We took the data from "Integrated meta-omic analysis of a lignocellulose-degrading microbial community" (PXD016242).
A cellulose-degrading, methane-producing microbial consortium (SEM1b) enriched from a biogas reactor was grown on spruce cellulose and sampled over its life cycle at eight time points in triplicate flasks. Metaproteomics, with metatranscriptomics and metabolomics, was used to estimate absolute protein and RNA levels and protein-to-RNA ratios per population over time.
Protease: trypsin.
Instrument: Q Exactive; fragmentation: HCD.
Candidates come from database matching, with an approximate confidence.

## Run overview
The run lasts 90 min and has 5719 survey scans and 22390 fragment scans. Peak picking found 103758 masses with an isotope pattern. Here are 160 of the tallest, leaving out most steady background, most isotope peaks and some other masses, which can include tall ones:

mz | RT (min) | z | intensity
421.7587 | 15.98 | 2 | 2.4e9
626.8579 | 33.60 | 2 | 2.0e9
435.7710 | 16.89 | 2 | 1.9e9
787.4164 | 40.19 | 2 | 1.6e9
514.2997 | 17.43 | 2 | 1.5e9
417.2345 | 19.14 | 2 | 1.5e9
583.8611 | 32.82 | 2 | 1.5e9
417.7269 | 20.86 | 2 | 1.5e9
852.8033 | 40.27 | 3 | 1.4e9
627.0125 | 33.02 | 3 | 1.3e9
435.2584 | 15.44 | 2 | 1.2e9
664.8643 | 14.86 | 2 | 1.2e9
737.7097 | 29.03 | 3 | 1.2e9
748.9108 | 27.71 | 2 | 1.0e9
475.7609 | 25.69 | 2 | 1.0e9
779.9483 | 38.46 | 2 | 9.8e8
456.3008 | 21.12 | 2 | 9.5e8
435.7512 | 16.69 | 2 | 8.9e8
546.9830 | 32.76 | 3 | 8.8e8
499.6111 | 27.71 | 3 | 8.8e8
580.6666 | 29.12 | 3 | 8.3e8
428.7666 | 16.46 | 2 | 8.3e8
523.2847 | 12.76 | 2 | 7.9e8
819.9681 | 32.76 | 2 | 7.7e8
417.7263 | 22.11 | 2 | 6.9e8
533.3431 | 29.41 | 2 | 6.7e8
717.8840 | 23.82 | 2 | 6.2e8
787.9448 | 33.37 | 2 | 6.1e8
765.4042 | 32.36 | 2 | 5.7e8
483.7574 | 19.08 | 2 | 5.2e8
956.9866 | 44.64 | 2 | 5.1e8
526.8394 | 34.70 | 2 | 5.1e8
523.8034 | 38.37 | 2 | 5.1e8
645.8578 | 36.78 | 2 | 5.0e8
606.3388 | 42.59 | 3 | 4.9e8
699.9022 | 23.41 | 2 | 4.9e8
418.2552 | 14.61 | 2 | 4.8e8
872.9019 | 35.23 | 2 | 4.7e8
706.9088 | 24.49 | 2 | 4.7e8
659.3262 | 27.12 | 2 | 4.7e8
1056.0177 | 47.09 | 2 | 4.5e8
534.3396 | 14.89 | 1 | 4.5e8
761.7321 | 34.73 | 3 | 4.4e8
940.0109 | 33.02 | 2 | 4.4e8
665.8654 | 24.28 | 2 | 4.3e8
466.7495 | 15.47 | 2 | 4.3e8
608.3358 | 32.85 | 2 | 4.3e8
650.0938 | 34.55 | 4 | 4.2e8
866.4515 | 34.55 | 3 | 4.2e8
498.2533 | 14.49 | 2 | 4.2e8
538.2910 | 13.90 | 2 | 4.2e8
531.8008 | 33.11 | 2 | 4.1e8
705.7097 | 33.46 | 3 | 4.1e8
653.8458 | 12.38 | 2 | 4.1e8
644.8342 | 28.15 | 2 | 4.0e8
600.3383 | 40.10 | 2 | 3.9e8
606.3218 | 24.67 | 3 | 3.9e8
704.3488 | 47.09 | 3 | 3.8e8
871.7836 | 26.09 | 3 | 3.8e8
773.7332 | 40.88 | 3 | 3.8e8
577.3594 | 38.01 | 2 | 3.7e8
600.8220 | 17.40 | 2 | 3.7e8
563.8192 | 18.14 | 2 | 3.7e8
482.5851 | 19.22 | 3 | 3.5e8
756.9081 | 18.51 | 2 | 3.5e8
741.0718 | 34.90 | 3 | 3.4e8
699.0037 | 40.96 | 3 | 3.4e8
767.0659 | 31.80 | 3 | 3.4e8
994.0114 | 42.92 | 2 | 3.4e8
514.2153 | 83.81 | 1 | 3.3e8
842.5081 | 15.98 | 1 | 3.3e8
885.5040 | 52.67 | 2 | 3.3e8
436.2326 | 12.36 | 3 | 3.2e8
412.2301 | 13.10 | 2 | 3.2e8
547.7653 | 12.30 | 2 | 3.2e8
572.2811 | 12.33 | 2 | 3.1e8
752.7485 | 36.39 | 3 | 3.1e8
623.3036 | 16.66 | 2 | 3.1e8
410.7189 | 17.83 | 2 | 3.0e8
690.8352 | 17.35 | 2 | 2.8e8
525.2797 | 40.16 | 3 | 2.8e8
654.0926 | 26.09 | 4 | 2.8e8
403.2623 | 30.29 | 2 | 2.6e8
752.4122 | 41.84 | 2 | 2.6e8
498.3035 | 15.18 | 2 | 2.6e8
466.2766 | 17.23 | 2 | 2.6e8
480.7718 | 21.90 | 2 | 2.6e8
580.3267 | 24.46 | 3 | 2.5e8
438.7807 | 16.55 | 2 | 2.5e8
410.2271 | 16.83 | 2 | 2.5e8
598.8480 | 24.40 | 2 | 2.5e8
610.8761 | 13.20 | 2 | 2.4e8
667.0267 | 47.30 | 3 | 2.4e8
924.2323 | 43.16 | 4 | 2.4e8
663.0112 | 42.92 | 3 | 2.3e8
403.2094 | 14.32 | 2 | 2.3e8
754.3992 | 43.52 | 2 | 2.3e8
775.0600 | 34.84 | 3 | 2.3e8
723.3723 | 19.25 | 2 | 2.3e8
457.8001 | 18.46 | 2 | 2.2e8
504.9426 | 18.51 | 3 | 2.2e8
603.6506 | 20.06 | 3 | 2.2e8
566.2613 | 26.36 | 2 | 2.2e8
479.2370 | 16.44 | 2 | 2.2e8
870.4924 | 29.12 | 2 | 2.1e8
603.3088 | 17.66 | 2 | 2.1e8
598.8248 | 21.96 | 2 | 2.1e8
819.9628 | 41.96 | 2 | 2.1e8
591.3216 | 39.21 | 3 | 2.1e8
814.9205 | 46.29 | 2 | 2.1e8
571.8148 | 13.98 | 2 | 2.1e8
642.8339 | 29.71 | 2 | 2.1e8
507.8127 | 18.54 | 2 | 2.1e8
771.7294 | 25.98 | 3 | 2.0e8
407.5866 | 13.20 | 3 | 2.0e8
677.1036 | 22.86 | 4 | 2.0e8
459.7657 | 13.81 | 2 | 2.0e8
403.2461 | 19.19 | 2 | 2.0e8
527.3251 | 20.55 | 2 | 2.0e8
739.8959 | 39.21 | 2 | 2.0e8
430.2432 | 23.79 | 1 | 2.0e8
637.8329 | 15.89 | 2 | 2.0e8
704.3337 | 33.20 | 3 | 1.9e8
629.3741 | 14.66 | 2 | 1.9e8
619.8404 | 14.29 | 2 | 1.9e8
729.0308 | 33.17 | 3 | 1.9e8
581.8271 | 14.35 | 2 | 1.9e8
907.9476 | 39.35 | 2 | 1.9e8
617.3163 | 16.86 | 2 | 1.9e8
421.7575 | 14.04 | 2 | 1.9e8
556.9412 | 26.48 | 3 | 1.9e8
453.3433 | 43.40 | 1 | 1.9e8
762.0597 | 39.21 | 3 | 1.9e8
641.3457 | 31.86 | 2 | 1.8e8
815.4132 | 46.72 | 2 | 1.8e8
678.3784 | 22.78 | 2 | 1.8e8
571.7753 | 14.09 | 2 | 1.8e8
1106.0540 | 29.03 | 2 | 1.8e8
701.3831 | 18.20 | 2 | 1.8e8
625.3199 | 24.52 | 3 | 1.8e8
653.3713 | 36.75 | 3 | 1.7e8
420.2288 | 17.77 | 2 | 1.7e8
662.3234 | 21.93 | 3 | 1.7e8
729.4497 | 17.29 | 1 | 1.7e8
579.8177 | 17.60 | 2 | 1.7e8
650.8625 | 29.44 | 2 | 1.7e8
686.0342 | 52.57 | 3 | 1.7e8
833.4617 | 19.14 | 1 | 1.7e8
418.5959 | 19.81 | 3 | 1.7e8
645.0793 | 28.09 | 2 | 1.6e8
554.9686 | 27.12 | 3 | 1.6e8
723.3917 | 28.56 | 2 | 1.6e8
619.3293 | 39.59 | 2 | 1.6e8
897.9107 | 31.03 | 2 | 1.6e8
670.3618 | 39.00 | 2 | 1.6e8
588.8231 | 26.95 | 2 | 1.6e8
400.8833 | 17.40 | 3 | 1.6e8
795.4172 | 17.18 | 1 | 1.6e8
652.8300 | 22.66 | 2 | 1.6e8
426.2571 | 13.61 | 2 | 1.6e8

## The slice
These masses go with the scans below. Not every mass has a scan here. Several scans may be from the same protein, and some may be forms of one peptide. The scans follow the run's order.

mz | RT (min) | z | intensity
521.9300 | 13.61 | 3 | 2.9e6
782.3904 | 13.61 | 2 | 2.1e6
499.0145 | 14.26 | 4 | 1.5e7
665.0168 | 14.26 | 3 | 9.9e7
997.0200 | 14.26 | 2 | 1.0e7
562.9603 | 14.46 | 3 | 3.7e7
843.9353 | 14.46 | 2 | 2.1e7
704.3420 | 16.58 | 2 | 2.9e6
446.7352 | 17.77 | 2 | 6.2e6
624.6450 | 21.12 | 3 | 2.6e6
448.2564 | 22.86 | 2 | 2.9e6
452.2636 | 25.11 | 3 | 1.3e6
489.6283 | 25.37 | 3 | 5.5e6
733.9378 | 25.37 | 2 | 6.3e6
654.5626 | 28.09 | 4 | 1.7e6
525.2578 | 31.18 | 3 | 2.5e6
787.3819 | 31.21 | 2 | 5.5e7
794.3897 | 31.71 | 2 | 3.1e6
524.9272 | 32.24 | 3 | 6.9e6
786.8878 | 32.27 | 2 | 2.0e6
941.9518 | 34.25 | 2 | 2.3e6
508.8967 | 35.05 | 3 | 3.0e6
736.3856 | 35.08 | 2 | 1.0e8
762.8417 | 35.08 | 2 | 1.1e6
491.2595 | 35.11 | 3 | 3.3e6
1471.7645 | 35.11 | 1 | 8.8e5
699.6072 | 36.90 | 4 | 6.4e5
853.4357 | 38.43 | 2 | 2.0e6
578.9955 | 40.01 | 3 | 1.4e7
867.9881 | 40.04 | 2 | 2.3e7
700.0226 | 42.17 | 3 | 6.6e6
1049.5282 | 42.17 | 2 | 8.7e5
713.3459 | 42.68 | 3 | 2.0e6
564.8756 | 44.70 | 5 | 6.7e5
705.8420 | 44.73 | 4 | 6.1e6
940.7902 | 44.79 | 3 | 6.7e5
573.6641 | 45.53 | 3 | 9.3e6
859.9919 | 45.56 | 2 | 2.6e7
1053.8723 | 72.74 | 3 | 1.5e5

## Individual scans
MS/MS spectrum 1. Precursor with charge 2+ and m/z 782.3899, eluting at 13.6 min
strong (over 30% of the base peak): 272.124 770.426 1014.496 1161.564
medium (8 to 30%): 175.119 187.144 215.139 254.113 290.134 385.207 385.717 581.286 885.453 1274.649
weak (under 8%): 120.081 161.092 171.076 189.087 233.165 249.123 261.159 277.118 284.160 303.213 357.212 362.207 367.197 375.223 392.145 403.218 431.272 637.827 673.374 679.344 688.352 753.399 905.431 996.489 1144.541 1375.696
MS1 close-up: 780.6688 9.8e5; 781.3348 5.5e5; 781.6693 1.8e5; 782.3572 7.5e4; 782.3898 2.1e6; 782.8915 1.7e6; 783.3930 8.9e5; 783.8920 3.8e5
Labelled peaks: 770.426 = y6, 272.124 = b3-H2O, 1161.564 = y9, 1014.496 = y8, 885.453 = y7, 187.144 = internal TL-CO, 290.134 = b3, 385.207 = b4-H2O, 175.119 = y1, 581.286 = y9++, 215.139 = internal TL, 385.717 = y6++, 1274.649 = y10, 171.076 = b2-H2O, 753.399 = y6-NH3, 120.081 = Imm-F, 189.087 = b2, 392.145 = internal FED, 637.827 = y10++, 375.223 = a4, 403.218 = b4, 233.165 = internal LF-CO, 688.352 = y11++, 161.092 = a2, 277.118 = internal FE, 303.213 = y2, 261.159 = internal LF, 1144.541 = y9-NH3, 996.489 = y8-H2O, 431.272 = y3, 362.207 = internal TLF, 673.374 = y5, 679.344 = y11-H2O++, 1375.696 = y11, 249.123 = internal FE-CO
Peptide: TSTLFEDPNQQKR (99%)

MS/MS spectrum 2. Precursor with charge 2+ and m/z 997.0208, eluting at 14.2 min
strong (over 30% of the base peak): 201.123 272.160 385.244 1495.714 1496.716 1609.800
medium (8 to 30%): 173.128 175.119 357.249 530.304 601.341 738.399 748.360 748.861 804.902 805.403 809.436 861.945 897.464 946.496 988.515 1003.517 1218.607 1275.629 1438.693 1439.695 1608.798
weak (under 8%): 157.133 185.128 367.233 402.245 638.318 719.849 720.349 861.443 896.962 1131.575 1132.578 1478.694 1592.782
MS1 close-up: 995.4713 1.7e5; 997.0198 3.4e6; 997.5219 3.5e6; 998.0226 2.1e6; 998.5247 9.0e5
Labelled peaks: 272.160 = b3, 1496.716 = y14 isotope, 1495.714 = y14, 201.123 = b2, 1609.800 = y15 isotope, 385.244 = b4, 1275.629 = y12, 173.128 = a2, 1608.798 = y15, 738.399 = y6, 601.341 = y5, 805.403 = y15++ isotope, 357.249 = a4, 809.436 = y7, 748.861 = y14++ isotope, 1003.517 = y9, 748.360 = y14++, 1439.695 = y13 isotope, 897.464 = y17++ isotope, 804.902 = y15++, 1438.693 = y13, 175.119 = y1, 530.304 = y4, 946.496 = y8, 988.515 = precursor-NH3++, 861.945 = y16++ isotope, 1218.607 = y11, 720.349 = y13++ isotope, 896.962 = y17++, 402.245 = y3, 719.849 = y13++, 638.318 = y12++, 157.133 = internal AI-CO, 1478.694 = y14-NH3, 1132.578 = y10 isotope, 1131.575 = y10, 185.128 = internal AI, 861.443 = y16++, 367.233 = b4-H2O
Peptide: TVAIIGYGSQGHAHAQNLR (99%)

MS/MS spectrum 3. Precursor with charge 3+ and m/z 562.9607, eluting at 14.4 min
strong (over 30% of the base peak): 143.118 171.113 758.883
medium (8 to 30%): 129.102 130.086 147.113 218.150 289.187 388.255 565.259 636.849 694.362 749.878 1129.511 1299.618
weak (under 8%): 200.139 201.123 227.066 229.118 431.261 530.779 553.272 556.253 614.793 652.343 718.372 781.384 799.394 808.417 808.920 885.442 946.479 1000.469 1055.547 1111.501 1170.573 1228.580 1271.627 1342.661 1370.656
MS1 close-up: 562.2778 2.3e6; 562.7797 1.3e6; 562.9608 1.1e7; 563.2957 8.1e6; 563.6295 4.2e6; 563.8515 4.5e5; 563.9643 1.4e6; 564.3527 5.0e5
Labelled peaks: 143.118 = a2, 758.883 = y14++, 171.113 = b2, 636.849 = y12++, 218.150 = y2, 147.113 = y1, 694.362 = y13++, 289.187 = y3, 129.102 = y1-H2O, 388.255 = y4, 130.086 = y1-NH3, 749.878 = y14-H2O++, 1299.618 = b12, 201.123 = y2-NH3, 808.920 = y15++ isotope, 808.417 = y15++, 200.139 = y2-H2O, 229.118 = internal VE, 718.372 = y7, 1271.627 = a12, 946.479 = y9
Peptide: AVEDGLRVENTDVAAK (99%)

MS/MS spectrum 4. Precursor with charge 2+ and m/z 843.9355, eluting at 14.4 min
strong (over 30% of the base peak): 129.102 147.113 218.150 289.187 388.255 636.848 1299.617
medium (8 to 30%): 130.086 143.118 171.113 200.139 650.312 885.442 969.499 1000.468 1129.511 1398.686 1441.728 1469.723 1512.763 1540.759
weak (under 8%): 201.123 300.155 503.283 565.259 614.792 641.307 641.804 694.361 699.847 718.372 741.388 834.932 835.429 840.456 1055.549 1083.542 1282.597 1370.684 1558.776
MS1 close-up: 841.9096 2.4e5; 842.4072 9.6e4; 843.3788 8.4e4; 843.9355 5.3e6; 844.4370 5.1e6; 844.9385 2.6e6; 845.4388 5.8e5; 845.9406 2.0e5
Same neutral mass as scan 3, in a different charge state and at about the same time. The peaks in common include that scan's b12, y1, y2, y3, y4, y7, y12++ and y13++.
Labelled peaks: 1299.617 = b12, 218.150 = y2, 289.187 = y3, 147.113 = y1, 388.255 = y4, 129.102 = y1-H2O, 636.848 = y12++, 143.118 = a2, 1469.723 = b14, 171.113 = b2, 650.312 = b12++, 130.086 = y1-NH3, 1398.686 = b13, 1540.759 = b15, 1441.728 = a14, 1512.763 = a15, 969.499 = b9, 200.139 = y2-H2O, 741.388 = b7, 835.429 = precursor-NH3++, 641.804 = b12-NH3++, 694.361 = y13++, 1083.542 = b10, 641.307 = b12-H2O++, 1055.549 = a10, 1282.597 = b12-NH3, 699.847 = b13++, 718.372 = y7, 840.456 = b8, 834.932 = precursor-H2O++, 201.123 = y2-NH3, 300.155 = b3, 1370.684 = y13-NH3, 503.283 = y5
Peptide: AVEDGLRVENTDVAAK (99%)

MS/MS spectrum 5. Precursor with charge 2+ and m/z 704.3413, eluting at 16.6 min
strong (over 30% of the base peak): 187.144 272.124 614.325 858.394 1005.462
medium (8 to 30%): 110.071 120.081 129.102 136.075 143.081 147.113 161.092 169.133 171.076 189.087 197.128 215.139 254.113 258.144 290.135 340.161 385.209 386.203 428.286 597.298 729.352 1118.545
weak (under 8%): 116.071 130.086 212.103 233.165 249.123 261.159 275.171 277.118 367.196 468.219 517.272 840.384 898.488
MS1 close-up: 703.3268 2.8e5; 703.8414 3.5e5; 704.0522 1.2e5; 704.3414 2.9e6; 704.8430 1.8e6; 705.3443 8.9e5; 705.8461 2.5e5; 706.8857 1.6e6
Against scan 1, this peptide measures about 156.10 Da lighter. Recurring here: that scan's b2 and b3. Shifted by that mass: that scan's y2 to 147.113 (y1 here), y3 to 275.171 (y2 here), y5 to 517.272 (y4 here), y6 to 614.325 (y5 here), y7 to 729.352 (y6 here).
Labelled peaks: 614.325 = y5, 272.124 = b3-H2O, 187.144 = internal TL-CO, 858.394 = y7, 120.081 = Imm-F, 171.076 = b2-H2O, 729.352 = y6, 129.102 = y1-H2O, 290.135 = b3, 215.139 = internal TL, 161.092 = a2, 597.298 = y5-NH3, 189.087 = b2, 147.113 = y1, 340.161 = internal PNQ, 385.209 = b4-H2O, 1118.545 = y9, 386.203 = y3-NH3, 258.144 = y2-NH3, 197.128 = internal TL-H2O, 212.103 = internal PN, 233.165 = internal LF-CO, 130.086 = y1-NH3, 468.219 = internal PNQQ, 275.171 = y2, 249.123 = internal FE-CO, 517.272 = y4, 277.118 = internal FE, 261.159 = internal LF, 840.384 = y7-H2O
Peptide: TSTLFEDPNQQK (99%)

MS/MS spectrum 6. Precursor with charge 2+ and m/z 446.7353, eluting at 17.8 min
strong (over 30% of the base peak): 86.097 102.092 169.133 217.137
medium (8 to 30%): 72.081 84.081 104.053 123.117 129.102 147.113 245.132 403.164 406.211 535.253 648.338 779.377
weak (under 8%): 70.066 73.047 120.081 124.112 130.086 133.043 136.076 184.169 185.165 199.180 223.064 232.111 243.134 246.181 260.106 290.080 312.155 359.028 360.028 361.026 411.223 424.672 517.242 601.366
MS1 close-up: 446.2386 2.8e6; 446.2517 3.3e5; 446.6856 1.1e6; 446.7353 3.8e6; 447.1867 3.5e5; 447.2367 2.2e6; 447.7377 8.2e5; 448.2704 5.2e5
Labelled peaks: 86.097 = Imm-L/I, 217.137 = a2, 648.338 = y5, 406.211 = y3, 403.164 = internal LEC(cam), 72.081 = Imm-V, 147.113 = y1, 84.081 = Imm-K-NH3, 245.132 = b2, 779.377 = y6, 129.102 = y1-H2O, 104.053 = Imm-M, 535.253 = y4, 133.043 = Imm-C(cam), 130.086 = y1-NH3, 246.181 = y2, 243.134 = internal LE, 232.111 = internal C(cam)V-CO, 517.242 = y4-H2O, 290.080 = internal EC(cam), 260.106 = internal C(cam)V
Peptide: LMLEC(cam)VK (99%)

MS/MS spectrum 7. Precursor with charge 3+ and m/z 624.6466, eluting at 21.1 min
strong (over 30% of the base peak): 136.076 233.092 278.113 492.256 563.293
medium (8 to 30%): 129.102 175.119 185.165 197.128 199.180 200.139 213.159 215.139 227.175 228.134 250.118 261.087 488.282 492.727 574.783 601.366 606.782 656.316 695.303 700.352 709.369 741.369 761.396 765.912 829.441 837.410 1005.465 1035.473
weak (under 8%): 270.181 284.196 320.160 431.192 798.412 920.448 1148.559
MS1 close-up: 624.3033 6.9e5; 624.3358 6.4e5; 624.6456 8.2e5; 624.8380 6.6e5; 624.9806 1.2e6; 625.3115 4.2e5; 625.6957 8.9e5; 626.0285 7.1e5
Labelled peaks: 136.076 = Imm-Y, 278.113 = b2, 492.256 = y4, 563.293 = y5, 700.352 = y6, 261.087 = b2-NH3, 741.369 = y13++, 175.119 = y1, 709.369 = y13-CH4SO++, 200.139 = internal NL-CO, 606.782 = y10++, 656.316 = y11++, 185.165 = internal LV-CO, 837.410 = y7, 574.783 = y10-CH4SO++, 228.134 = internal NL, 250.118 = a2, 492.727 = y8++, 1035.473 = y9-CH4SO, 213.159 = internal LV, 270.181 = internal GLV, 284.196 = internal LGL, 431.192 = b4-NH3, 920.448 = y8-CH4SO, 1148.559 = y10-CH4SO
Peptide: YNLGLVLDM(ox)HHAPGYR (99%)

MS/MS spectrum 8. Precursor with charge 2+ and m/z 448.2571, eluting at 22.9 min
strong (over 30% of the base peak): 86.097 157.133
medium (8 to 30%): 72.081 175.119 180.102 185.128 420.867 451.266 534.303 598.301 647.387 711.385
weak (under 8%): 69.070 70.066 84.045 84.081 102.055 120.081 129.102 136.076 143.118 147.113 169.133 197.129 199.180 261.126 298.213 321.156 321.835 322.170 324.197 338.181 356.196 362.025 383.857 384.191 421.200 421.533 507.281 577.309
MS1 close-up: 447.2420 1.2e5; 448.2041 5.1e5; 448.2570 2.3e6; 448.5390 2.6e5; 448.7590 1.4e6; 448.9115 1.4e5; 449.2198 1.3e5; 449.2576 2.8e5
Labelled peaks: no assignments
Peptide: unknown

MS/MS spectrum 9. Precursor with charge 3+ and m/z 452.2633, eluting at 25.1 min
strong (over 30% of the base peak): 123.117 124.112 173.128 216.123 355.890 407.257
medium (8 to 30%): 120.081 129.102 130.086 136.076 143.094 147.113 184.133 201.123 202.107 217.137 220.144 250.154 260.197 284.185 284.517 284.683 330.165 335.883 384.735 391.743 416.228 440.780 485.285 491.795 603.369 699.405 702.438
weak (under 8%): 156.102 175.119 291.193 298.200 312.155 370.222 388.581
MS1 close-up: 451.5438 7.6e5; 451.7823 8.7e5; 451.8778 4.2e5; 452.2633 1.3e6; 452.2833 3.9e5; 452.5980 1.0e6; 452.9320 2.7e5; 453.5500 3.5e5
Labelled peaks: no assignments
Peptide: not identified

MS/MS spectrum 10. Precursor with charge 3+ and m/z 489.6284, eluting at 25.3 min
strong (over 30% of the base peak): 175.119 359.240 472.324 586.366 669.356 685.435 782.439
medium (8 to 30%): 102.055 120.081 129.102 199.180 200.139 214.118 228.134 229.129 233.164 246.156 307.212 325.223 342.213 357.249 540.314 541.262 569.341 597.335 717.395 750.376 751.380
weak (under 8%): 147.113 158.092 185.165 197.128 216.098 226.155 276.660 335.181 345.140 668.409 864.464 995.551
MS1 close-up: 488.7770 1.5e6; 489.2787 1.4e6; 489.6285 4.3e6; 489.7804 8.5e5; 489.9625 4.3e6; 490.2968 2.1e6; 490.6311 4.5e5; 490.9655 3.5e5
Labelled peaks: 586.366 = y5, 669.356 = b6, 359.240 = y3, 782.439 = b7, 175.119 = y1, 685.435 = y6, 472.324 = y4, 246.156 = y2, 200.139 = internal NI-CO, 102.055 = Imm-E, 540.314 = b5, 325.223 = b3, 228.134 = internal NI, 569.341 = y5-NH3, 342.213 = y3-NH3, 214.118 = internal VN, 307.212 = b3-H2O, 541.262 = internal PVSQE, 229.129 = y2-NH3, 345.140 = internal SQE, 158.092 = y1-NH3, 668.409 = y6-NH3, 216.098 = internal SQ, 197.128 = internal PV, 226.155 = b2, 335.181 = b6++, 995.551 = b9
Peptide: KPVSQELVNILAR (99%)

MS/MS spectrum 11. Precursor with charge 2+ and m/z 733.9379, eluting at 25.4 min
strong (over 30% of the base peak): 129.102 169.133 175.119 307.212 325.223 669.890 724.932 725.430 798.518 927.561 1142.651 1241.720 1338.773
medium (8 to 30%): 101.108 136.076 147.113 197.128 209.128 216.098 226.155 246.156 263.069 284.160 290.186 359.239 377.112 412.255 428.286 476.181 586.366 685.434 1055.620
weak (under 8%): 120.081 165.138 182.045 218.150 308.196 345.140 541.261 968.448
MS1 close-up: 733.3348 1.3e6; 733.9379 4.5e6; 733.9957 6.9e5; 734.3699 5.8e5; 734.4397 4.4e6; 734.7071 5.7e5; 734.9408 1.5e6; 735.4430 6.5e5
Same neutral mass as scan 10, in a different charge state and at about the same time. The peaks in common include that scan's b2, b3, y1, y2, y3, y5 and y6.
Labelled peaks: 1142.651 = y10, 725.430 = precursor-NH3++, 1338.773 = y12, 169.133 = internal PV-CO, 307.212 = b3-H2O, 724.932 = precursor-H2O++, 1241.720 = y11, 798.518 = y7, 175.119 = y1, 325.223 = b3, 927.561 = y8, 669.890 = y12++, 197.128 = internal PV, 1055.620 = y9, 226.155 = b2, 685.434 = y6, 586.366 = y5, 284.160 = internal PVS, 209.128 = b2-NH3, 359.239 = y3, 412.255 = b4, 246.156 = y2, 101.108 = a1, 216.098 = internal SQ, 308.196 = b3-NH3, 345.140 = internal SQE, 541.261 = internal PVSQE
Peptide: KPVSQELVNILAR (99%)

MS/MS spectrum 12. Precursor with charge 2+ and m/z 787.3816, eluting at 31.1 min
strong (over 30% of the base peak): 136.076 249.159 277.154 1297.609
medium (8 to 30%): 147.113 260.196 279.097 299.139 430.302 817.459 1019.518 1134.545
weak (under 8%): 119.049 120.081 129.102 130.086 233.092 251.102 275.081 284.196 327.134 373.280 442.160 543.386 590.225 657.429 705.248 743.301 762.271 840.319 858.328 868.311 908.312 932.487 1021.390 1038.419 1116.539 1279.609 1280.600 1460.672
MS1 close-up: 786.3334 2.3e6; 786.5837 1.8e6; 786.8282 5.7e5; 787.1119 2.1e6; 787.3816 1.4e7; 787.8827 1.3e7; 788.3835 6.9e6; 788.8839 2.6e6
Labelled peaks: 136.076 = Imm-Y, 249.159 = a2, 1297.609 = y11, 277.154 = b2, 1134.545 = y10, 1019.518 = y9, 430.302 = y4, 299.139 = internal YY-CO, 817.459 = y7, 260.196 = y2, 279.097 = internal YD, 147.113 = y1, 543.386 = y5, 932.487 = y8, 1460.672 = y12, 657.429 = y6, 251.102 = internal YD-CO, 130.086 = y1-NH3, 373.280 = y3, 442.160 = internal YYD, 327.134 = internal YY, 129.102 = y1-H2O, 1116.539 = y10-H2O, 275.081 = internal C(cam)N, 284.196 = internal LGL, 1279.609 = y11-H2O
Peptide: IYYDSDC(cam)NLGLLK (99%)

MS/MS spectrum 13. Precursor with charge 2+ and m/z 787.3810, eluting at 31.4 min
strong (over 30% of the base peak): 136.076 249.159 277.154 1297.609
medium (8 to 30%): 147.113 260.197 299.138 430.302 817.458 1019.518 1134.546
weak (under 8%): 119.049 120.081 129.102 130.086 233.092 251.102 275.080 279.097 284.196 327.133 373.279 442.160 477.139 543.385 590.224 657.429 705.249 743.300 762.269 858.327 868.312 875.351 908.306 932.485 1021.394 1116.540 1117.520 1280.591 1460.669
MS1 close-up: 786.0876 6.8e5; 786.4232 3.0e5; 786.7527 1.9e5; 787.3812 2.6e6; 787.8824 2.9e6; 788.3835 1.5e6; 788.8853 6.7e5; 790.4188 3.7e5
Same precursor as scan 12 and at about the same time. Shared peaks include scan 12's y5, y6, y7, y8, y9, y10, y11 and y12.
Labelled peaks: 136.076 = Imm-Y, 249.159 = a2, 1297.609 = y11, 277.154 = b2, 1134.546 = y10, 1019.518 = y9, 430.302 = y4, 299.138 = internal YY-CO, 817.458 = y7, 147.113 = y1, 260.197 = y2, 932.485 = y8, 129.102 = y1-H2O, 279.097 = internal YD, 1460.669 = y12, 251.102 = internal YD-CO, 543.385 = y5, 657.429 = y6, 130.086 = y1-NH3, 442.160 = internal YYD, 327.133 = internal YY, 1280.591 = y11-NH3, 373.279 = y3, 275.080 = internal C(cam)N, 1116.540 = y10-H2O, 1117.520 = y10-NH3, 284.196 = internal LGL, 477.139 = internal SDC(cam)N
Peptide: IYYDSDC(cam)NLGLLK (99%)

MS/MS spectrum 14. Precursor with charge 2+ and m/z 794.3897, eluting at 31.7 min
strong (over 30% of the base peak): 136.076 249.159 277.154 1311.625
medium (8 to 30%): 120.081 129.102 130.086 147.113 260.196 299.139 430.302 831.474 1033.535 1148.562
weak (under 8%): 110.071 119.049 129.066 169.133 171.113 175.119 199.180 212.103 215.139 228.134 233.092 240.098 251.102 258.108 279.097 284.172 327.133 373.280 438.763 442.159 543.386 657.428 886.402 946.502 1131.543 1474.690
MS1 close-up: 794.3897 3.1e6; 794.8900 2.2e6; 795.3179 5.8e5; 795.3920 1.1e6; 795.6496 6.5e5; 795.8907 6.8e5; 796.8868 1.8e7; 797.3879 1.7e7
Relative to scan 12, the neutral mass is about 14.02 Da heavier. Shared peaks include that scan's b2, y1, y2, y3, y4, y5 and y6. Shifted by that mass: scan 12's y7 to 831.474, y8 to 946.502, y9 to 1033.535, y10 to 1148.562, y11 to 1311.625.
Labelled peaks: 136.076 = Imm-Y, 249.159 = a2, 1311.625 = y11, 277.154 = b2, 1148.562 = y10, 1033.535 = y9, 430.302 = y4, 299.139 = internal YY-CO, 147.113 = y1, 129.102 = y1-H2O, 831.474 = y7, 260.196 = y2, 130.086 = y1-NH3, 279.097 = internal YD, 946.502 = y8, 543.386 = y5, 657.428 = y6, 251.102 = internal YD-CO, 1474.690 = y12, 442.159 = internal YYD, 373.280 = y3, 327.133 = internal YY, 228.134 = internal NL, 1131.543 = y10-NH3, 171.113 = internal LG
Peptide: IYYDSDC(pam)NLGLLK (90%)

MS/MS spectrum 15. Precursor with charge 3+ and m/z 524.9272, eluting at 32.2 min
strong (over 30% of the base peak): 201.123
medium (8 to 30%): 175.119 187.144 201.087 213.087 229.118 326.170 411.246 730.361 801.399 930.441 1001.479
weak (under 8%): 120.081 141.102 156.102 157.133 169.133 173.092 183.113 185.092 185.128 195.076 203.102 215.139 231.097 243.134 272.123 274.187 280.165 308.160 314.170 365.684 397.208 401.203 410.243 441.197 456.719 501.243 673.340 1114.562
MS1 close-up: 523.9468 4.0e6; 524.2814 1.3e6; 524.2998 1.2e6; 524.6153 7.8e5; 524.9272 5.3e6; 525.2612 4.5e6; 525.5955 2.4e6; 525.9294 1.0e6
Labelled peaks: 201.123 = a2, 801.399 = y7, 1001.479 = y9, 730.361 = y6, 187.144 = internal TI-CO, 411.246 = y3, 229.118 = b2, 930.441 = y8, 213.087 = internal ET-H2O, 201.087 = internal AE, 175.119 = y1, 215.139 = internal TI, 401.203 = y7++, 231.097 = internal ET, 173.092 = internal AE-CO, 185.128 = internal IA, 501.243 = y9++, 120.081 = Imm-F, 157.133 = internal IA-CO, 456.719 = y8-H2O++, 274.187 = y2, 673.340 = y5, 203.102 = internal ET-CO, 365.684 = y6++, 314.170 = internal IAE, 272.123 = internal AEA, 1114.562 = y10, 441.197 = b4-H2O, 243.134 = internal IE
Peptide: DIETIAEAGFDHVR (99%)

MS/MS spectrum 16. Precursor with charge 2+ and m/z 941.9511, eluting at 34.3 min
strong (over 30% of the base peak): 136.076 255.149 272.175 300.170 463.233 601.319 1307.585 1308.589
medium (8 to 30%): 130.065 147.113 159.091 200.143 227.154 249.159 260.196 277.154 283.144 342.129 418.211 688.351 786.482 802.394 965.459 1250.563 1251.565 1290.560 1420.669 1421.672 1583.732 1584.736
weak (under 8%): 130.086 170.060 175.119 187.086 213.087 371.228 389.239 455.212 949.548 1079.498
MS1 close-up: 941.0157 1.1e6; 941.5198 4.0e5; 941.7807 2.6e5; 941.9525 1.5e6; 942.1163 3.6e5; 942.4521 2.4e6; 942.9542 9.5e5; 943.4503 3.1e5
Labelled peaks: 300.170 = b2, 272.175 = a2, 1308.589 = y12 isotope, 1307.585 = y12, 601.319 = y5, 463.233 = b3, 136.076 = Imm-Y, 249.159 = internal LY-CO, 159.091 = Imm-W, 688.351 = y6, 1584.736 = y14 isotope, 1421.672 = y13 isotope, 802.394 = y7, 1420.669 = y13, 1583.732 = y14, 277.154 = internal LY, 342.129 = internal PDE, 260.196 = y2, 1251.565 = y11 isotope, 1250.563 = y11, 147.113 = y1, 965.459 = y8, 1290.560 = y12-NH3, 1079.498 = y9, 371.228 = y3-H2O, 130.086 = y1-NH3, 455.212 = internal PDEL, 389.239 = y3, 213.087 = internal PD
Peptide: WLYIGGNNYNSPDELK (99%)

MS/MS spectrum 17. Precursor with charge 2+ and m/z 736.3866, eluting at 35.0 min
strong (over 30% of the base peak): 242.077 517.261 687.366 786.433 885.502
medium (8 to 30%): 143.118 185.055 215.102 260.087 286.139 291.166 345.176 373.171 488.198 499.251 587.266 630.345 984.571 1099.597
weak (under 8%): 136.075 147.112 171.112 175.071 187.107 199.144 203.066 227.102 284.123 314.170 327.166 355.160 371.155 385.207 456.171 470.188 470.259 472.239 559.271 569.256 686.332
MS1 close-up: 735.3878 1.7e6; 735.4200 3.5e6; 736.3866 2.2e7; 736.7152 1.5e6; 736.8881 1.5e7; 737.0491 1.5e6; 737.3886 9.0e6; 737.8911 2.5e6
Labelled peaks: 517.261 = y5, 687.366 = y7, 242.077 = b3-H2O, 786.433 = y8, 885.502 = y9, 260.087 = b3, 1099.597 = y11, 345.176 = a4, 291.166 = y3, 185.055 = b2-H2O, 143.118 = internal GI-CO, 373.171 = b4, 286.139 = internal GID, 488.198 = b5, 587.266 = b6, 630.345 = y6, 984.571 = y10, 499.251 = y5-H2O, 215.102 = internal DV, 470.188 = b5-H2O, 203.066 = b2, 371.155 = internal PEGS, 314.170 = internal DVV, 227.102 = internal PE, 284.123 = internal PEG, 569.256 = b6-H2O, 171.112 = internal GI, 175.071 = a2, 187.107 = internal DV-CO, 686.332 = b7, 385.207 = y8-NH3++, 355.160 = b4-H2O, 147.112 = y1, 199.144 = internal VV, 559.271 = a6
Peptide: DSGIDVVVGLPEGSK (99%)

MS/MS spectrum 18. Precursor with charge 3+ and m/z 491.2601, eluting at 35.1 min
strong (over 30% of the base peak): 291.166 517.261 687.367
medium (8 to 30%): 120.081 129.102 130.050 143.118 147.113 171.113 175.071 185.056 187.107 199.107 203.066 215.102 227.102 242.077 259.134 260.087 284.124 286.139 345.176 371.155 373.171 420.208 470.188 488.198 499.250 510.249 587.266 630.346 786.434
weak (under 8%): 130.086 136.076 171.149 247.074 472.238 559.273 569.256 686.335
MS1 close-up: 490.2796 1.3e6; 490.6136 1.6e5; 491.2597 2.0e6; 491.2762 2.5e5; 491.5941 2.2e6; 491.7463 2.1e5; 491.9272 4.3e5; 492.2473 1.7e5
Same neutral mass as scan 17, in a different charge state and at about the same time. Shared peaks include scan 17's b6, b7, y1, y3, y5, y6, y7 and y8.
Labelled peaks: 517.261 = y5, 687.367 = y7, 291.166 = y3, 786.434 = y8, 587.266 = b6, 143.118 = internal GI-CO, 175.071 = a2, 129.102 = y1-H2O, 488.198 = b5, 373.171 = b4, 286.139 = internal GID, 259.134 = y5++, 227.102 = internal PE, 215.102 = internal DV, 203.066 = b2, 242.077 = b3-H2O, 147.113 = y1, 187.107 = internal DV-CO, 470.188 = b5-H2O, 284.124 = internal PEG, 260.087 = b3, 499.250 = y5-H2O, 371.155 = internal PEGS, 171.113 = internal GI, 420.208 = y4, 199.107 = internal PE-CO, 345.176 = a4, 630.346 = y6, 185.056 = b2-H2O, 686.335 = b7, 569.256 = b6-H2O, 130.086 = y1-NH3, 559.273 = a6
Peptide: DSGIDVVVGLPEGSK (99%)

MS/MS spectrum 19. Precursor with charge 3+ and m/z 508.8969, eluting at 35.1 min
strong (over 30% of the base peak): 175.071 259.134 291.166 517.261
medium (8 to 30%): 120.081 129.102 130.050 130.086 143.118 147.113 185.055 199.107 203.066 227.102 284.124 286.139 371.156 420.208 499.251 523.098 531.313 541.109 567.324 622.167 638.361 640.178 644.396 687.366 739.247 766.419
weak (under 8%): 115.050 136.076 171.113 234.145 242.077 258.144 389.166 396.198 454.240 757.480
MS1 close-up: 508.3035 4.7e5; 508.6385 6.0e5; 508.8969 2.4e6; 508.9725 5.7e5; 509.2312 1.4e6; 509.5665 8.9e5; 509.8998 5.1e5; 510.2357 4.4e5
Against scan 17, this peptide measures about 52.91 Da heavier. The peaks in common include that scan's b2, y1, y3, y5 and y7. Shifted by that mass: that scan's b5 to 541.109, b6 to 640.178, b7 to 739.247.
Labelled peaks: 517.261 = y5, 259.134 = y5++, 291.166 = y3, 175.071 = a2, 687.366 = y7, 129.102 = y1-H2O, 147.113 = y1, 143.118 = internal GI-CO, 227.102 = internal PE, 541.109 = b5, 130.086 = y1-NH3, 420.208 = y4, 284.124 = internal PEG, 199.107 = internal PE-CO, 499.251 = y5-H2O, 203.066 = b2, 640.178 = b6, 739.247 = b7, 622.167 = b6-H2O, 523.098 = b5-H2O, 371.156 = internal PEGS, 185.055 = b2-H2O, 258.144 = internal SGI, 171.113 = internal GI, 242.077 = b3-H2O, 234.145 = y2
Peptide: DSGIDVVVGLPEGSK, carrying an iron(III) ion in place of three protons (+52.911 Da) at an undetermined site (90%)

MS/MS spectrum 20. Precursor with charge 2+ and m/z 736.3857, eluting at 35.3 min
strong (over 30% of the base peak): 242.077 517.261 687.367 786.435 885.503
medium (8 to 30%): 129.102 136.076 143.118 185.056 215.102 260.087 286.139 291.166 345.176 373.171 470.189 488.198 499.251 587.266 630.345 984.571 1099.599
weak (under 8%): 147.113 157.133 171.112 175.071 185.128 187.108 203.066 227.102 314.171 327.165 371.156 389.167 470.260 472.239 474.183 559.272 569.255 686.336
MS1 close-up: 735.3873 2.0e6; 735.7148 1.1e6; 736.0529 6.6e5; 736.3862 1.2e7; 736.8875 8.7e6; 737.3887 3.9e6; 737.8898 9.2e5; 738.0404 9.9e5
The same neutral mass as scan 18, in a different charge state and at about the same time. The peaks in common include scan 18's b6, b7, y1, y3, y5, y6, y7 and y8.
Labelled peaks: 517.261 = y5, 687.367 = y7, 242.077 = b3-H2O, 786.435 = y8, 885.503 = y9, 260.087 = b3, 1099.599 = y11, 291.166 = y3, 373.171 = b4, 345.176 = a4, 185.056 = b2-H2O, 143.118 = internal GI-CO, 488.198 = b5, 286.139 = internal GID, 587.266 = b6, 215.102 = internal DV, 470.189 = b5-H2O, 984.571 = y10, 630.345 = y6, 129.102 = y1-H2O, 499.251 = y5-H2O, 314.171 = internal DVV, 371.156 = internal PEGS, 203.066 = b2, 227.102 = internal PE, 147.113 = y1, 569.255 = b6-H2O, 171.112 = internal GI, 175.071 = a2, 187.108 = internal DV-CO, 686.336 = b7, 559.272 = a6
Peptide: DSGIDVVVGLPEGSK (99%)

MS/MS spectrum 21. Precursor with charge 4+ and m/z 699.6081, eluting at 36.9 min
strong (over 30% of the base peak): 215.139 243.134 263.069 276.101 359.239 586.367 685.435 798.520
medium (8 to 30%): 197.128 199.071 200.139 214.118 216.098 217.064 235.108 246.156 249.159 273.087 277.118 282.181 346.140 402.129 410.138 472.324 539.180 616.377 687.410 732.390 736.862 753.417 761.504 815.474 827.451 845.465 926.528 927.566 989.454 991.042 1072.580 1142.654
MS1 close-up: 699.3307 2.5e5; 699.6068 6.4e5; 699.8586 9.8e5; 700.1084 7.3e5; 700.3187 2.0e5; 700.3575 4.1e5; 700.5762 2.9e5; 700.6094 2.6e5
Compared with scan 10, this peptide measures about 1328.54 Da heavier. Shared peaks include that scan's y2, y3, y4, y5 and y6.
Labelled peaks: 586.367 = y5, 685.435 = y6, 215.139 = internal EI-CO, 798.520 = y7, 263.069 = b2, 359.239 = y3, 243.134 = internal EI, 1072.580 = y18++, 472.324 = y4, 927.566 = y8, 410.138 = b3, 277.118 = internal FE, 199.071 = b2-CH4SO, 214.118 = internal VN, 197.128 = internal PV, 1142.654 = y10, 346.140 = b3-CH4SO, 216.098 = internal SQ, 991.042 = y17++, 539.180 = b4, 246.156 = y2
Peptide: M(ox)DFEIYNEDRKPVSQELVNILAR (99%)

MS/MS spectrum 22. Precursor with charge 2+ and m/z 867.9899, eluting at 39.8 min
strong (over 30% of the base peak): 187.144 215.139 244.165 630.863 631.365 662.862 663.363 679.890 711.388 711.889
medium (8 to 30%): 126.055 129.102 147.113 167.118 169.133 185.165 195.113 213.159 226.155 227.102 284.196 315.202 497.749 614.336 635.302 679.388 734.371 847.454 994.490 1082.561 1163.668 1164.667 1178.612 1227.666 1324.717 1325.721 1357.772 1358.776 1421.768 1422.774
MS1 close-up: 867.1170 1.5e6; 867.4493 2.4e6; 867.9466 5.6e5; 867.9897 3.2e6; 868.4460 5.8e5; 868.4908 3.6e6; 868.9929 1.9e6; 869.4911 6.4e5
Labelled peaks: 663.363 = y12++ isotope, 711.889 = y13++ isotope, 215.139 = b2, 244.165 = y2, 662.862 = y12++, 187.144 = a2, 711.388 = y13++, 631.365 = y12-CH4SO++ isotope, 630.863 = y12-CH4SO++, 679.890 = y13-CH4SO++ isotope, 1227.666 = y11, 614.336 = y11++, 679.388 = y13-CH4SO++, 1422.774 = y13 isotope, 1325.721 = y12 isotope, 195.113 = internal PP, 315.202 = y3, 227.102 = internal PE, 129.102 = y1-H2O, 1358.776 = y13-CH4SO isotope, 1421.768 = y13, 1324.717 = y12, 226.155 = y2-H2O, 147.113 = y1, 1163.668 = y11-CH4SO, 1164.667 = y11-CH4SO isotope, 1357.772 = y13-CH4SO, 213.159 = internal IV, 635.302 = internal PPPEVD, 167.118 = internal PP-CO, 185.165 = internal IV-CO
Peptide: TIVPPPEVDVIM(ox)IAPK (90%)

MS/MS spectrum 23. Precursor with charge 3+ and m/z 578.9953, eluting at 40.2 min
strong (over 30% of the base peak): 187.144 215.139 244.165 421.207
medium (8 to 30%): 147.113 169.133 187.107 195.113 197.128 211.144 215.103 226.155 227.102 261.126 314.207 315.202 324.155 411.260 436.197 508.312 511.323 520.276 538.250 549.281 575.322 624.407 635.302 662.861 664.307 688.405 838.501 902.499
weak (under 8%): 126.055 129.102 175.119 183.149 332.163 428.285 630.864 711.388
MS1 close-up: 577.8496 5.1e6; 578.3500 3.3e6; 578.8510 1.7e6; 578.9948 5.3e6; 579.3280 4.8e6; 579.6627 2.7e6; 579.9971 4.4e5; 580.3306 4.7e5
The same neutral mass as scan 22, in a different charge state and at about the same time. Recurring here: that scan's b2, y1, y2, y3, y12++ and y13++.
Labelled peaks: 187.144 = a2, 215.139 = b2, 244.165 = y2, 421.207 = internal PPPE, 635.302 = internal PPPEVD, 688.405 = y6, 315.202 = y3, 227.102 = internal PE, 575.322 = y5, 261.126 = internal IM(ox), 662.861 = y12++, 324.155 = internal PPE, 195.113 = internal PP, 147.113 = y1, 520.276 = internal PPPEV, 411.260 = b4, 624.407 = y6-CH4SO, 902.499 = y8, 215.103 = internal VD, 187.107 = internal VD-CO, 538.250 = internal PPEVD, 197.128 = b2-H2O, 838.501 = y8-CH4SO, 226.155 = y2-H2O, 508.312 = b5, 511.323 = y5-CH4SO, 314.207 = b3, 630.864 = y12-CH4SO++, 129.102 = y1-H2O, 428.285 = y4, 711.388 = y13++, 332.163 = internal M(ox)IA
Peptide: TIVPPPEVDVIM(ox)IAPK (99%)

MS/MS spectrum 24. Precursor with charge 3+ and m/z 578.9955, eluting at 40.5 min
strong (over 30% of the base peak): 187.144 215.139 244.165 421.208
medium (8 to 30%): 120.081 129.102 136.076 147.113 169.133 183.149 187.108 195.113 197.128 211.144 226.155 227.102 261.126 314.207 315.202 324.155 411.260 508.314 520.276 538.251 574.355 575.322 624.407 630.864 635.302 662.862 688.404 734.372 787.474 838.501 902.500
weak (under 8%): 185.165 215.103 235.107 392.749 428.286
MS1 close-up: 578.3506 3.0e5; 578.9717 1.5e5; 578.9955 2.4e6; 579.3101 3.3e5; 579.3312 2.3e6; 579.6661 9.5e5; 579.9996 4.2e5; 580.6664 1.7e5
The same neutral mass as scan 22, in a different charge state. Recurring here: scan 22's b2, y1, y2, y3 and y12++.
Labelled peaks: 187.144 = a2, 215.139 = b2, 244.165 = y2, 421.208 = internal PPPE, 635.302 = internal PPPEVD, 315.202 = y3, 688.404 = y6, 662.862 = y12++, 575.322 = y5, 129.102 = y1-H2O, 147.113 = y1, 902.500 = y8, 227.102 = internal PE, 624.407 = y6-CH4SO, 324.155 = internal PPE, 411.260 = b4, 520.276 = internal PPPEV, 314.207 = b3, 630.864 = y12-CH4SO++, 195.113 = internal PP, 261.126 = internal IM(ox), 538.251 = internal PPEVD, 197.128 = b2-H2O, 838.501 = y8-CH4SO, 187.108 = internal VD-CO, 508.314 = b5, 226.155 = y2-H2O, 787.474 = y7, 215.103 = internal VD, 428.286 = y4
Peptide: TIVPPPEVDVIM(ox)IAPK (99%)

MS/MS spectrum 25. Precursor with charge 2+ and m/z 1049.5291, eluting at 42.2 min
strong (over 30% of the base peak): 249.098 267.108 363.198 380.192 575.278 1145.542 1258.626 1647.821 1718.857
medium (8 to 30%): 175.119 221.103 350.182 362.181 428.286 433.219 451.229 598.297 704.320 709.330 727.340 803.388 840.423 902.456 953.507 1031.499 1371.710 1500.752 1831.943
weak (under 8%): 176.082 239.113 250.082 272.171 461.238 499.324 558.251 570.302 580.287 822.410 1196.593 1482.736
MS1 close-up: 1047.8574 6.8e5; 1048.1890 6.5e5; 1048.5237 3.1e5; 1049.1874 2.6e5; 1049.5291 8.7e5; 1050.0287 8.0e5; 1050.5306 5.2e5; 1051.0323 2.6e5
Labelled peaks: 267.108 = b2, 380.192 = b3, 575.278 = y5, 249.098 = b2-H2O, 1718.857 = y15, 1145.542 = y10, 1258.626 = y11, 363.198 = y3, 1647.821 = y14, 1371.710 = y12, 1500.752 = y13, 727.340 = b6, 451.229 = b4, 1831.943 = y16, 362.181 = b3-H2O, 704.320 = y6, 433.219 = b4-H2O, 803.388 = y7, 902.456 = y8, 840.423 = b7, 1031.499 = y9, 598.297 = b5, 709.330 = b6-H2O, 175.119 = y1, 953.507 = b8, 1196.593 = b10, 558.251 = y5-NH3, 822.410 = b7-H2O, 461.238 = internal IAFE, 580.287 = b5-H2O, 1482.736 = y13-H2O, 570.302 = a5, 239.113 = a2
Peptide: EHIAFELLNEVVEPDSTR (99%)

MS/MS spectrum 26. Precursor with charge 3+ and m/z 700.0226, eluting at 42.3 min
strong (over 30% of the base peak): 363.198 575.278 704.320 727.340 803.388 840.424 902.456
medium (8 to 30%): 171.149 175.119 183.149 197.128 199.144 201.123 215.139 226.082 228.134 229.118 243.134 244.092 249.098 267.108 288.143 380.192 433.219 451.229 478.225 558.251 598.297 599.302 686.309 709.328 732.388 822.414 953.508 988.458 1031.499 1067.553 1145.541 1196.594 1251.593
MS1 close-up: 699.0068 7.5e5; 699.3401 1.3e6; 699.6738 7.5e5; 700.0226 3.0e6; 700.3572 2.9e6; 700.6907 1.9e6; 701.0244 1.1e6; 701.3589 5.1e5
Same neutral mass as scan 25, in a different charge state and at about the same time. Shared peaks include scan 25's y1, y3, y5, y6, y7, y8, y9 and y10.
Labelled peaks: 803.388 = y7, 575.278 = y5, 840.424 = b7, 704.320 = y6, 363.198 = y3, 727.340 = b6, 902.456 = y8, 215.139 = internal EL-CO, 244.092 = internal NE, 380.192 = b3, 953.508 = b8, 175.119 = y1, 267.108 = b2, 1196.594 = b10, 226.082 = internal NE-H2O, 199.144 = internal VV, 249.098 = b2-H2O, 171.149 = internal VV-CO, 451.229 = b4, 201.123 = internal EV-CO, 1145.541 = y10, 1031.499 = y9, 598.297 = b5, 228.134 = internal LN, 288.143 = y5++, 822.414 = b7-H2O, 243.134 = internal EL, 1067.553 = b9, 558.251 = y5-NH3, 229.118 = internal EV, 709.328 = b6-H2O, 478.225 = y4, 686.309 = y6-H2O, 433.219 = b4-H2O
Peptide: EHIAFELLNEVVEPDSTR (99%)

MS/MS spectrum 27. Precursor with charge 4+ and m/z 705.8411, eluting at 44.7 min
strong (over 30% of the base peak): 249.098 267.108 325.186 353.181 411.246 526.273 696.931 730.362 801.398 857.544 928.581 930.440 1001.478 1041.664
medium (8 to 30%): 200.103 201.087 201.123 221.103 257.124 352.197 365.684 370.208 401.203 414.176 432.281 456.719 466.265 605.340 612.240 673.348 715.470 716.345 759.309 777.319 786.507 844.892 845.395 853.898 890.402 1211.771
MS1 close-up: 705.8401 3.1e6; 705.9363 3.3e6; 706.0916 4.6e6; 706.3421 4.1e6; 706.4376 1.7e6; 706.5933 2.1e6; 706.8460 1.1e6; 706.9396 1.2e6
Against scan 15, the neutral mass is about 1247.58 Da heavier. The peaks in common include that scan's y3, y6, y6++, y7, y7++, y8 and y9.
Labelled peaks: 730.362 = y6, 801.398 = y7, 1001.478 = y9, 411.246 = y3, 930.440 = y8, 267.108 = b2, 249.098 = b2-H2O, 526.273 = y4, 401.203 = y7++, 845.395 = b14-H2O++ isotope, 890.402 = b7, 777.319 = b6, 759.309 = b6-H2O, 844.892 = b14-H2O++, 201.087 = internal AE, 414.176 = b3, 365.684 = y6++, 456.719 = y8-H2O++, 612.240 = b5-H2O, 853.898 = b14++
Peptide: EHFDTFITEKDIETIAEAGFDHVR (99%)

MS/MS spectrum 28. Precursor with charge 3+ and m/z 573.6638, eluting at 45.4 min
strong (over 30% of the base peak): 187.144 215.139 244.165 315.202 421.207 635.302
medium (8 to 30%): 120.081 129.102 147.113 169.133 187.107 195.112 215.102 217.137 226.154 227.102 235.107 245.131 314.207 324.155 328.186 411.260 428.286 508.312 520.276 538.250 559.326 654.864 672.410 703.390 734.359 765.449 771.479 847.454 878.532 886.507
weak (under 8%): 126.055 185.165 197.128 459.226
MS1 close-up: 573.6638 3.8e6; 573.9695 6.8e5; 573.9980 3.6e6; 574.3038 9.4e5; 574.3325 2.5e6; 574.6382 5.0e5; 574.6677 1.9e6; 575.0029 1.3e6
Relative to scan 23, this peptide measures about 15.99 Da lighter. Recurring here: that scan's b2, b3, b4, b5, y1, y2, y3 and y4. Shifted by that mass, divided by the ion's charge: scan 23's y5 to 559.326, y6 to 672.410, y8 to 886.507, y12++ to 654.864, y13++ to 703.390.
Labelled peaks: 187.144 = a2, 244.165 = y2, 215.139 = b2, 421.207 = internal PPPE, 635.302 = internal PPPEVD, 315.202 = y3, 559.326 = y5, 672.410 = y6, 654.864 = y12++, 520.276 = internal PPPEV, 147.113 = y1, 886.507 = y8, 129.102 = y1-H2O, 428.286 = y4, 538.250 = internal PPEVD, 227.102 = internal PE, 226.154 = y2-H2O, 324.155 = internal PPE, 245.131 = internal IM, 411.260 = b4, 314.207 = b3, 508.312 = b5, 195.112 = internal PP, 215.102 = internal VD, 703.390 = y13++, 328.186 = internal DVI, 187.107 = internal VD-CO, 217.137 = internal IM-CO, 771.479 = y7, 197.128 = b2-H2O, 459.226 = internal DVIM
Peptide: TIVPPPEVDVIMIAPK (99%)

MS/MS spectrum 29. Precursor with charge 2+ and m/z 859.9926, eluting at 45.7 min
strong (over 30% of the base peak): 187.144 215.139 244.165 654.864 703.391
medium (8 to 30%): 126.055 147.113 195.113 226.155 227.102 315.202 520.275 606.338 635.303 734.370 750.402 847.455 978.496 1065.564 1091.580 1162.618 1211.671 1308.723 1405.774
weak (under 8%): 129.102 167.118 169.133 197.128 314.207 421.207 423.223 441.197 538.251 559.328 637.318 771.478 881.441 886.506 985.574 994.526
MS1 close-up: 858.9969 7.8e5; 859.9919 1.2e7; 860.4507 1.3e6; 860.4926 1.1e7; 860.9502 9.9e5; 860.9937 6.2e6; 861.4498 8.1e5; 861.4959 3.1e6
The same neutral mass as scan 28, in a different charge state and at about the same time. The peaks in common include scan 28's y1, y2, y3, y5, y7, y8, y12++ and y13++.
Labelled peaks: 654.864 = y12++, 703.391 = y13++, 215.139 = b2, 244.165 = y2, 187.144 = a2, 1211.671 = y11, 1405.774 = y13, 1308.723 = y12, 315.202 = y3, 606.338 = y11++, 195.113 = internal PP, 520.275 = internal PPPEV, 227.102 = internal PE, 226.155 = y2-H2O, 147.113 = y1, 635.303 = internal PPPEVD, 129.102 = y1-H2O, 886.506 = y8, 985.574 = y9, 538.251 = internal PPEVD, 197.128 = b2-H2O, 314.207 = b3, 167.118 = internal PP-CO, 421.207 = internal PPPE, 559.328 = y5, 423.223 = internal PPEV, 441.197 = internal PEVD, 771.478 = y7, 637.318 = internal PPEVDV
Peptide: TIVPPPEVDVIMIAPK (99%)

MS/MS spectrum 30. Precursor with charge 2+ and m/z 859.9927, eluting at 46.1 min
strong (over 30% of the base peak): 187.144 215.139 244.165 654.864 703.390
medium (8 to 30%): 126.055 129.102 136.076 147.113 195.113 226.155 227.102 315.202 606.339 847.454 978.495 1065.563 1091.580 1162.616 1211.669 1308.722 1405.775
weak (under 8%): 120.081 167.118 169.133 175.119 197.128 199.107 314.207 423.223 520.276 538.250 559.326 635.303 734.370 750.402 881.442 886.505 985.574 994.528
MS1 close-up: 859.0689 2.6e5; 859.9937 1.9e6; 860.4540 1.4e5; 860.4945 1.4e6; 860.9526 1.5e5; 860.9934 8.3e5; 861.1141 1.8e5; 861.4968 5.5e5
Same precursor as scan 29 and at about the same time. Shared peaks include scan 29's y8, y9, y11, y11++, y12, y12++, y13 and y13++.
Labelled peaks: 654.864 = y12++, 703.390 = y13++, 215.139 = b2, 244.165 = y2, 187.144 = a2, 1211.669 = y11, 1405.775 = y13, 1308.722 = y12, 315.202 = y3, 606.339 = y11++, 129.102 = y1-H2O, 227.102 = internal PE, 195.113 = internal PP, 147.113 = y1, 226.155 = y2-H2O, 635.303 = internal PPPEVD, 520.276 = internal PPPEV, 985.574 = y9, 538.250 = internal PPEVD, 197.128 = b2-H2O, 314.207 = b3, 423.223 = internal PPEV, 199.107 = internal PE-CO, 167.118 = internal PP-CO, 559.326 = y5, 886.505 = y8
Peptide: TIVPPPEVDVIMIAPK (99%)

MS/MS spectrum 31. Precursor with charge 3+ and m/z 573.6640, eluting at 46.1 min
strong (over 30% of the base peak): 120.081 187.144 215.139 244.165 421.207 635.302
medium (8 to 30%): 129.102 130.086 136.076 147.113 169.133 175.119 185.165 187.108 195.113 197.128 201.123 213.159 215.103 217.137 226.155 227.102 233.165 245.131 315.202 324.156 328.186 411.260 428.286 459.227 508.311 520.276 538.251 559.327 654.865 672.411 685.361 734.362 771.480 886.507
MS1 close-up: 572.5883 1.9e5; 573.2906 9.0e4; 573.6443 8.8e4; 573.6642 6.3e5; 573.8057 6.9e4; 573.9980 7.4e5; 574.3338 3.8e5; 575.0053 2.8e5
The same neutral mass as scan 29, at another charge and at about the same time. Recurring here: scan 29's b2, y1, y2, y3, y5, y7, y8 and y12++.
Labelled peaks: 187.144 = a2, 244.165 = y2, 215.139 = b2, 421.207 = internal PPPE, 635.302 = internal PPPEVD, 315.202 = y3, 672.411 = y6, 147.113 = y1, 559.327 = y5, 129.102 = y1-H2O, 654.865 = y12++, 185.165 = internal IV-CO, 245.131 = internal IM, 538.251 = internal PPEVD, 428.286 = y4, 226.155 = y2-H2O, 227.102 = internal PE, 886.507 = y8, 217.137 = internal IM-CO, 130.086 = y1-NH3, 213.159 = internal IV, 520.276 = internal PPPEV, 411.260 = b4, 197.128 = b2-H2O, 508.311 = b5, 187.108 = internal VD-CO, 195.113 = internal PP, 215.103 = internal VD, 771.480 = y7, 328.186 = internal DVI, 459.227 = internal DVIM, 324.156 = internal PPE
Peptide: TIVPPPEVDVIMIAPK (99%)

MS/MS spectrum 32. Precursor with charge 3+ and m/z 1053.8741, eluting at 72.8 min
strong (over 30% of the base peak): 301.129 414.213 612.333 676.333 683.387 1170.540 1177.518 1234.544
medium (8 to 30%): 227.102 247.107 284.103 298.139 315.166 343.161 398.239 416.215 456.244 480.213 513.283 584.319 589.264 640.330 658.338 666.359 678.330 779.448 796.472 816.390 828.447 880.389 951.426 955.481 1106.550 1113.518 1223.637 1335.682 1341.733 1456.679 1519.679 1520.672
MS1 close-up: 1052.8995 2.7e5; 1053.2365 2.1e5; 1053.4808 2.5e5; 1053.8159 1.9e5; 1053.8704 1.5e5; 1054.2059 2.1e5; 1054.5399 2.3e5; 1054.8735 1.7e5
Labelled peaks: no assignments
Peptide: no reliable match

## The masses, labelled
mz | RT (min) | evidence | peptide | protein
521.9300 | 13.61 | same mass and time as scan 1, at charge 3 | TSTLFEDPNQQKR | celC
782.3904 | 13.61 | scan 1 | TSTLFEDPNQQKR | celC
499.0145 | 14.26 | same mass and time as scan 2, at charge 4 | TVAIIGYGSQGHAHAQNLR | ilvC
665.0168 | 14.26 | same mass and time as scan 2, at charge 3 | TVAIIGYGSQGHAHAQNLR | ilvC
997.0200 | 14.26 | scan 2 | TVAIIGYGSQGHAHAQNLR | ilvC
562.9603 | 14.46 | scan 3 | AVEDGLRVENTDVAAK | ilvC
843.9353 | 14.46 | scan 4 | AVEDGLRVENTDVAAK | ilvC
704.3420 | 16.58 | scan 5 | TSTLFEDPNQQK | celC
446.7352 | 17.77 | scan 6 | LMLEC(cam)VK | celC
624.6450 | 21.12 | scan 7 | YNLGLVLDM(ox)HHAPGYR | celC
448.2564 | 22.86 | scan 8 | unknown | -
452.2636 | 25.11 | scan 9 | unknown | -
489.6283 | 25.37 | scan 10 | KPVSQELVNILAR | celC
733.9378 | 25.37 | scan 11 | KPVSQELVNILAR | celC
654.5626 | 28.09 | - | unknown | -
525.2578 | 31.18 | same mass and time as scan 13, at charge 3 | IYYDSDC(cam)NLGLLK | ilvC
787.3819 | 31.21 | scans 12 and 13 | IYYDSDC(cam)NLGLLK | ilvC
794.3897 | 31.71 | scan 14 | IYYDSDC(pam)NLGLLK | ilvC
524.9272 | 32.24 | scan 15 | DIETIAEAGFDHVR | celC
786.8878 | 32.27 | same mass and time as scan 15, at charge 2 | DIETIAEAGFDHVR | celC
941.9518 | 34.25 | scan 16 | WLYIGGNNYNSPDELK | celC
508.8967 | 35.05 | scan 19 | DSGIDVVVGLPEGSK, carrying an iron(III) ion in place of three protons (+52.911 Da) at an undetermined site | ilvC
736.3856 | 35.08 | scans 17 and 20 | DSGIDVVVGLPEGSK | ilvC
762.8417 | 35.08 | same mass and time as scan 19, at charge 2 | DSGIDVVVGLPEGSK and an iron(III) ion in place of three protons (+52.911 Da), position not fixed by the fragments | ilvC
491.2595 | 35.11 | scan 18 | DSGIDVVVGLPEGSK | ilvC
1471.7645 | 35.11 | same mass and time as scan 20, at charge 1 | DSGIDVVVGLPEGSK | ilvC
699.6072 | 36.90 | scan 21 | M(ox)DFEIYNEDRKPVSQELVNILAR | celC
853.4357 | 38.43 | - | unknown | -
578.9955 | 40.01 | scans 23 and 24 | TIVPPPEVDVIM(ox)IAPK | ilvC
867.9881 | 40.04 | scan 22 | TIVPPPEVDVIM(ox)IAPK | ilvC
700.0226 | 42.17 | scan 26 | EHIAFELLNEVVEPDSTR | celC
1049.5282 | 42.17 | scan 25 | EHIAFELLNEVVEPDSTR | celC
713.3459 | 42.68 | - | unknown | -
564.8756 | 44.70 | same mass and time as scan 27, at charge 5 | EHFDTFITEKDIETIAEAGFDHVR | celC
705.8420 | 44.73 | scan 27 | EHFDTFITEKDIETIAEAGFDHVR | celC
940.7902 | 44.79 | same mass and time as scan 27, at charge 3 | EHFDTFITEKDIETIAEAGFDHVR | celC
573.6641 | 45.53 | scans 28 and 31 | TIVPPPEVDVIMIAPK | ilvC
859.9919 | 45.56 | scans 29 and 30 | TIVPPPEVDVIMIAPK | ilvC
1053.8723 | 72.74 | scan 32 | unknown | -

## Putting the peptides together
- Scans 1, 5, 6, 7, 10, 11, 15, 16, 21, 25, 26 and 27: 10 peptides of Endoglucanase C (celC, A3DJ77, Acetivibrio thermocellus). These scans cover residues 23-46, 81-96, 102-114, 131-148, 152-158, 168-183 and 318-340 of its 343 residues.
- Scans 2, 3, 4, 12, 13, 14, 17, 18, 19, 20, 22, 23, 24, 28, 29, 30 and 31: 5 peptides of Ketol-acid reductoisomerase (NADP(+)) (ilvC, A3DIE1, Acetivibrio thermocellus). These scans cover residues 4-16, 19-52, 57-72 and 116-131 of its 331 residues.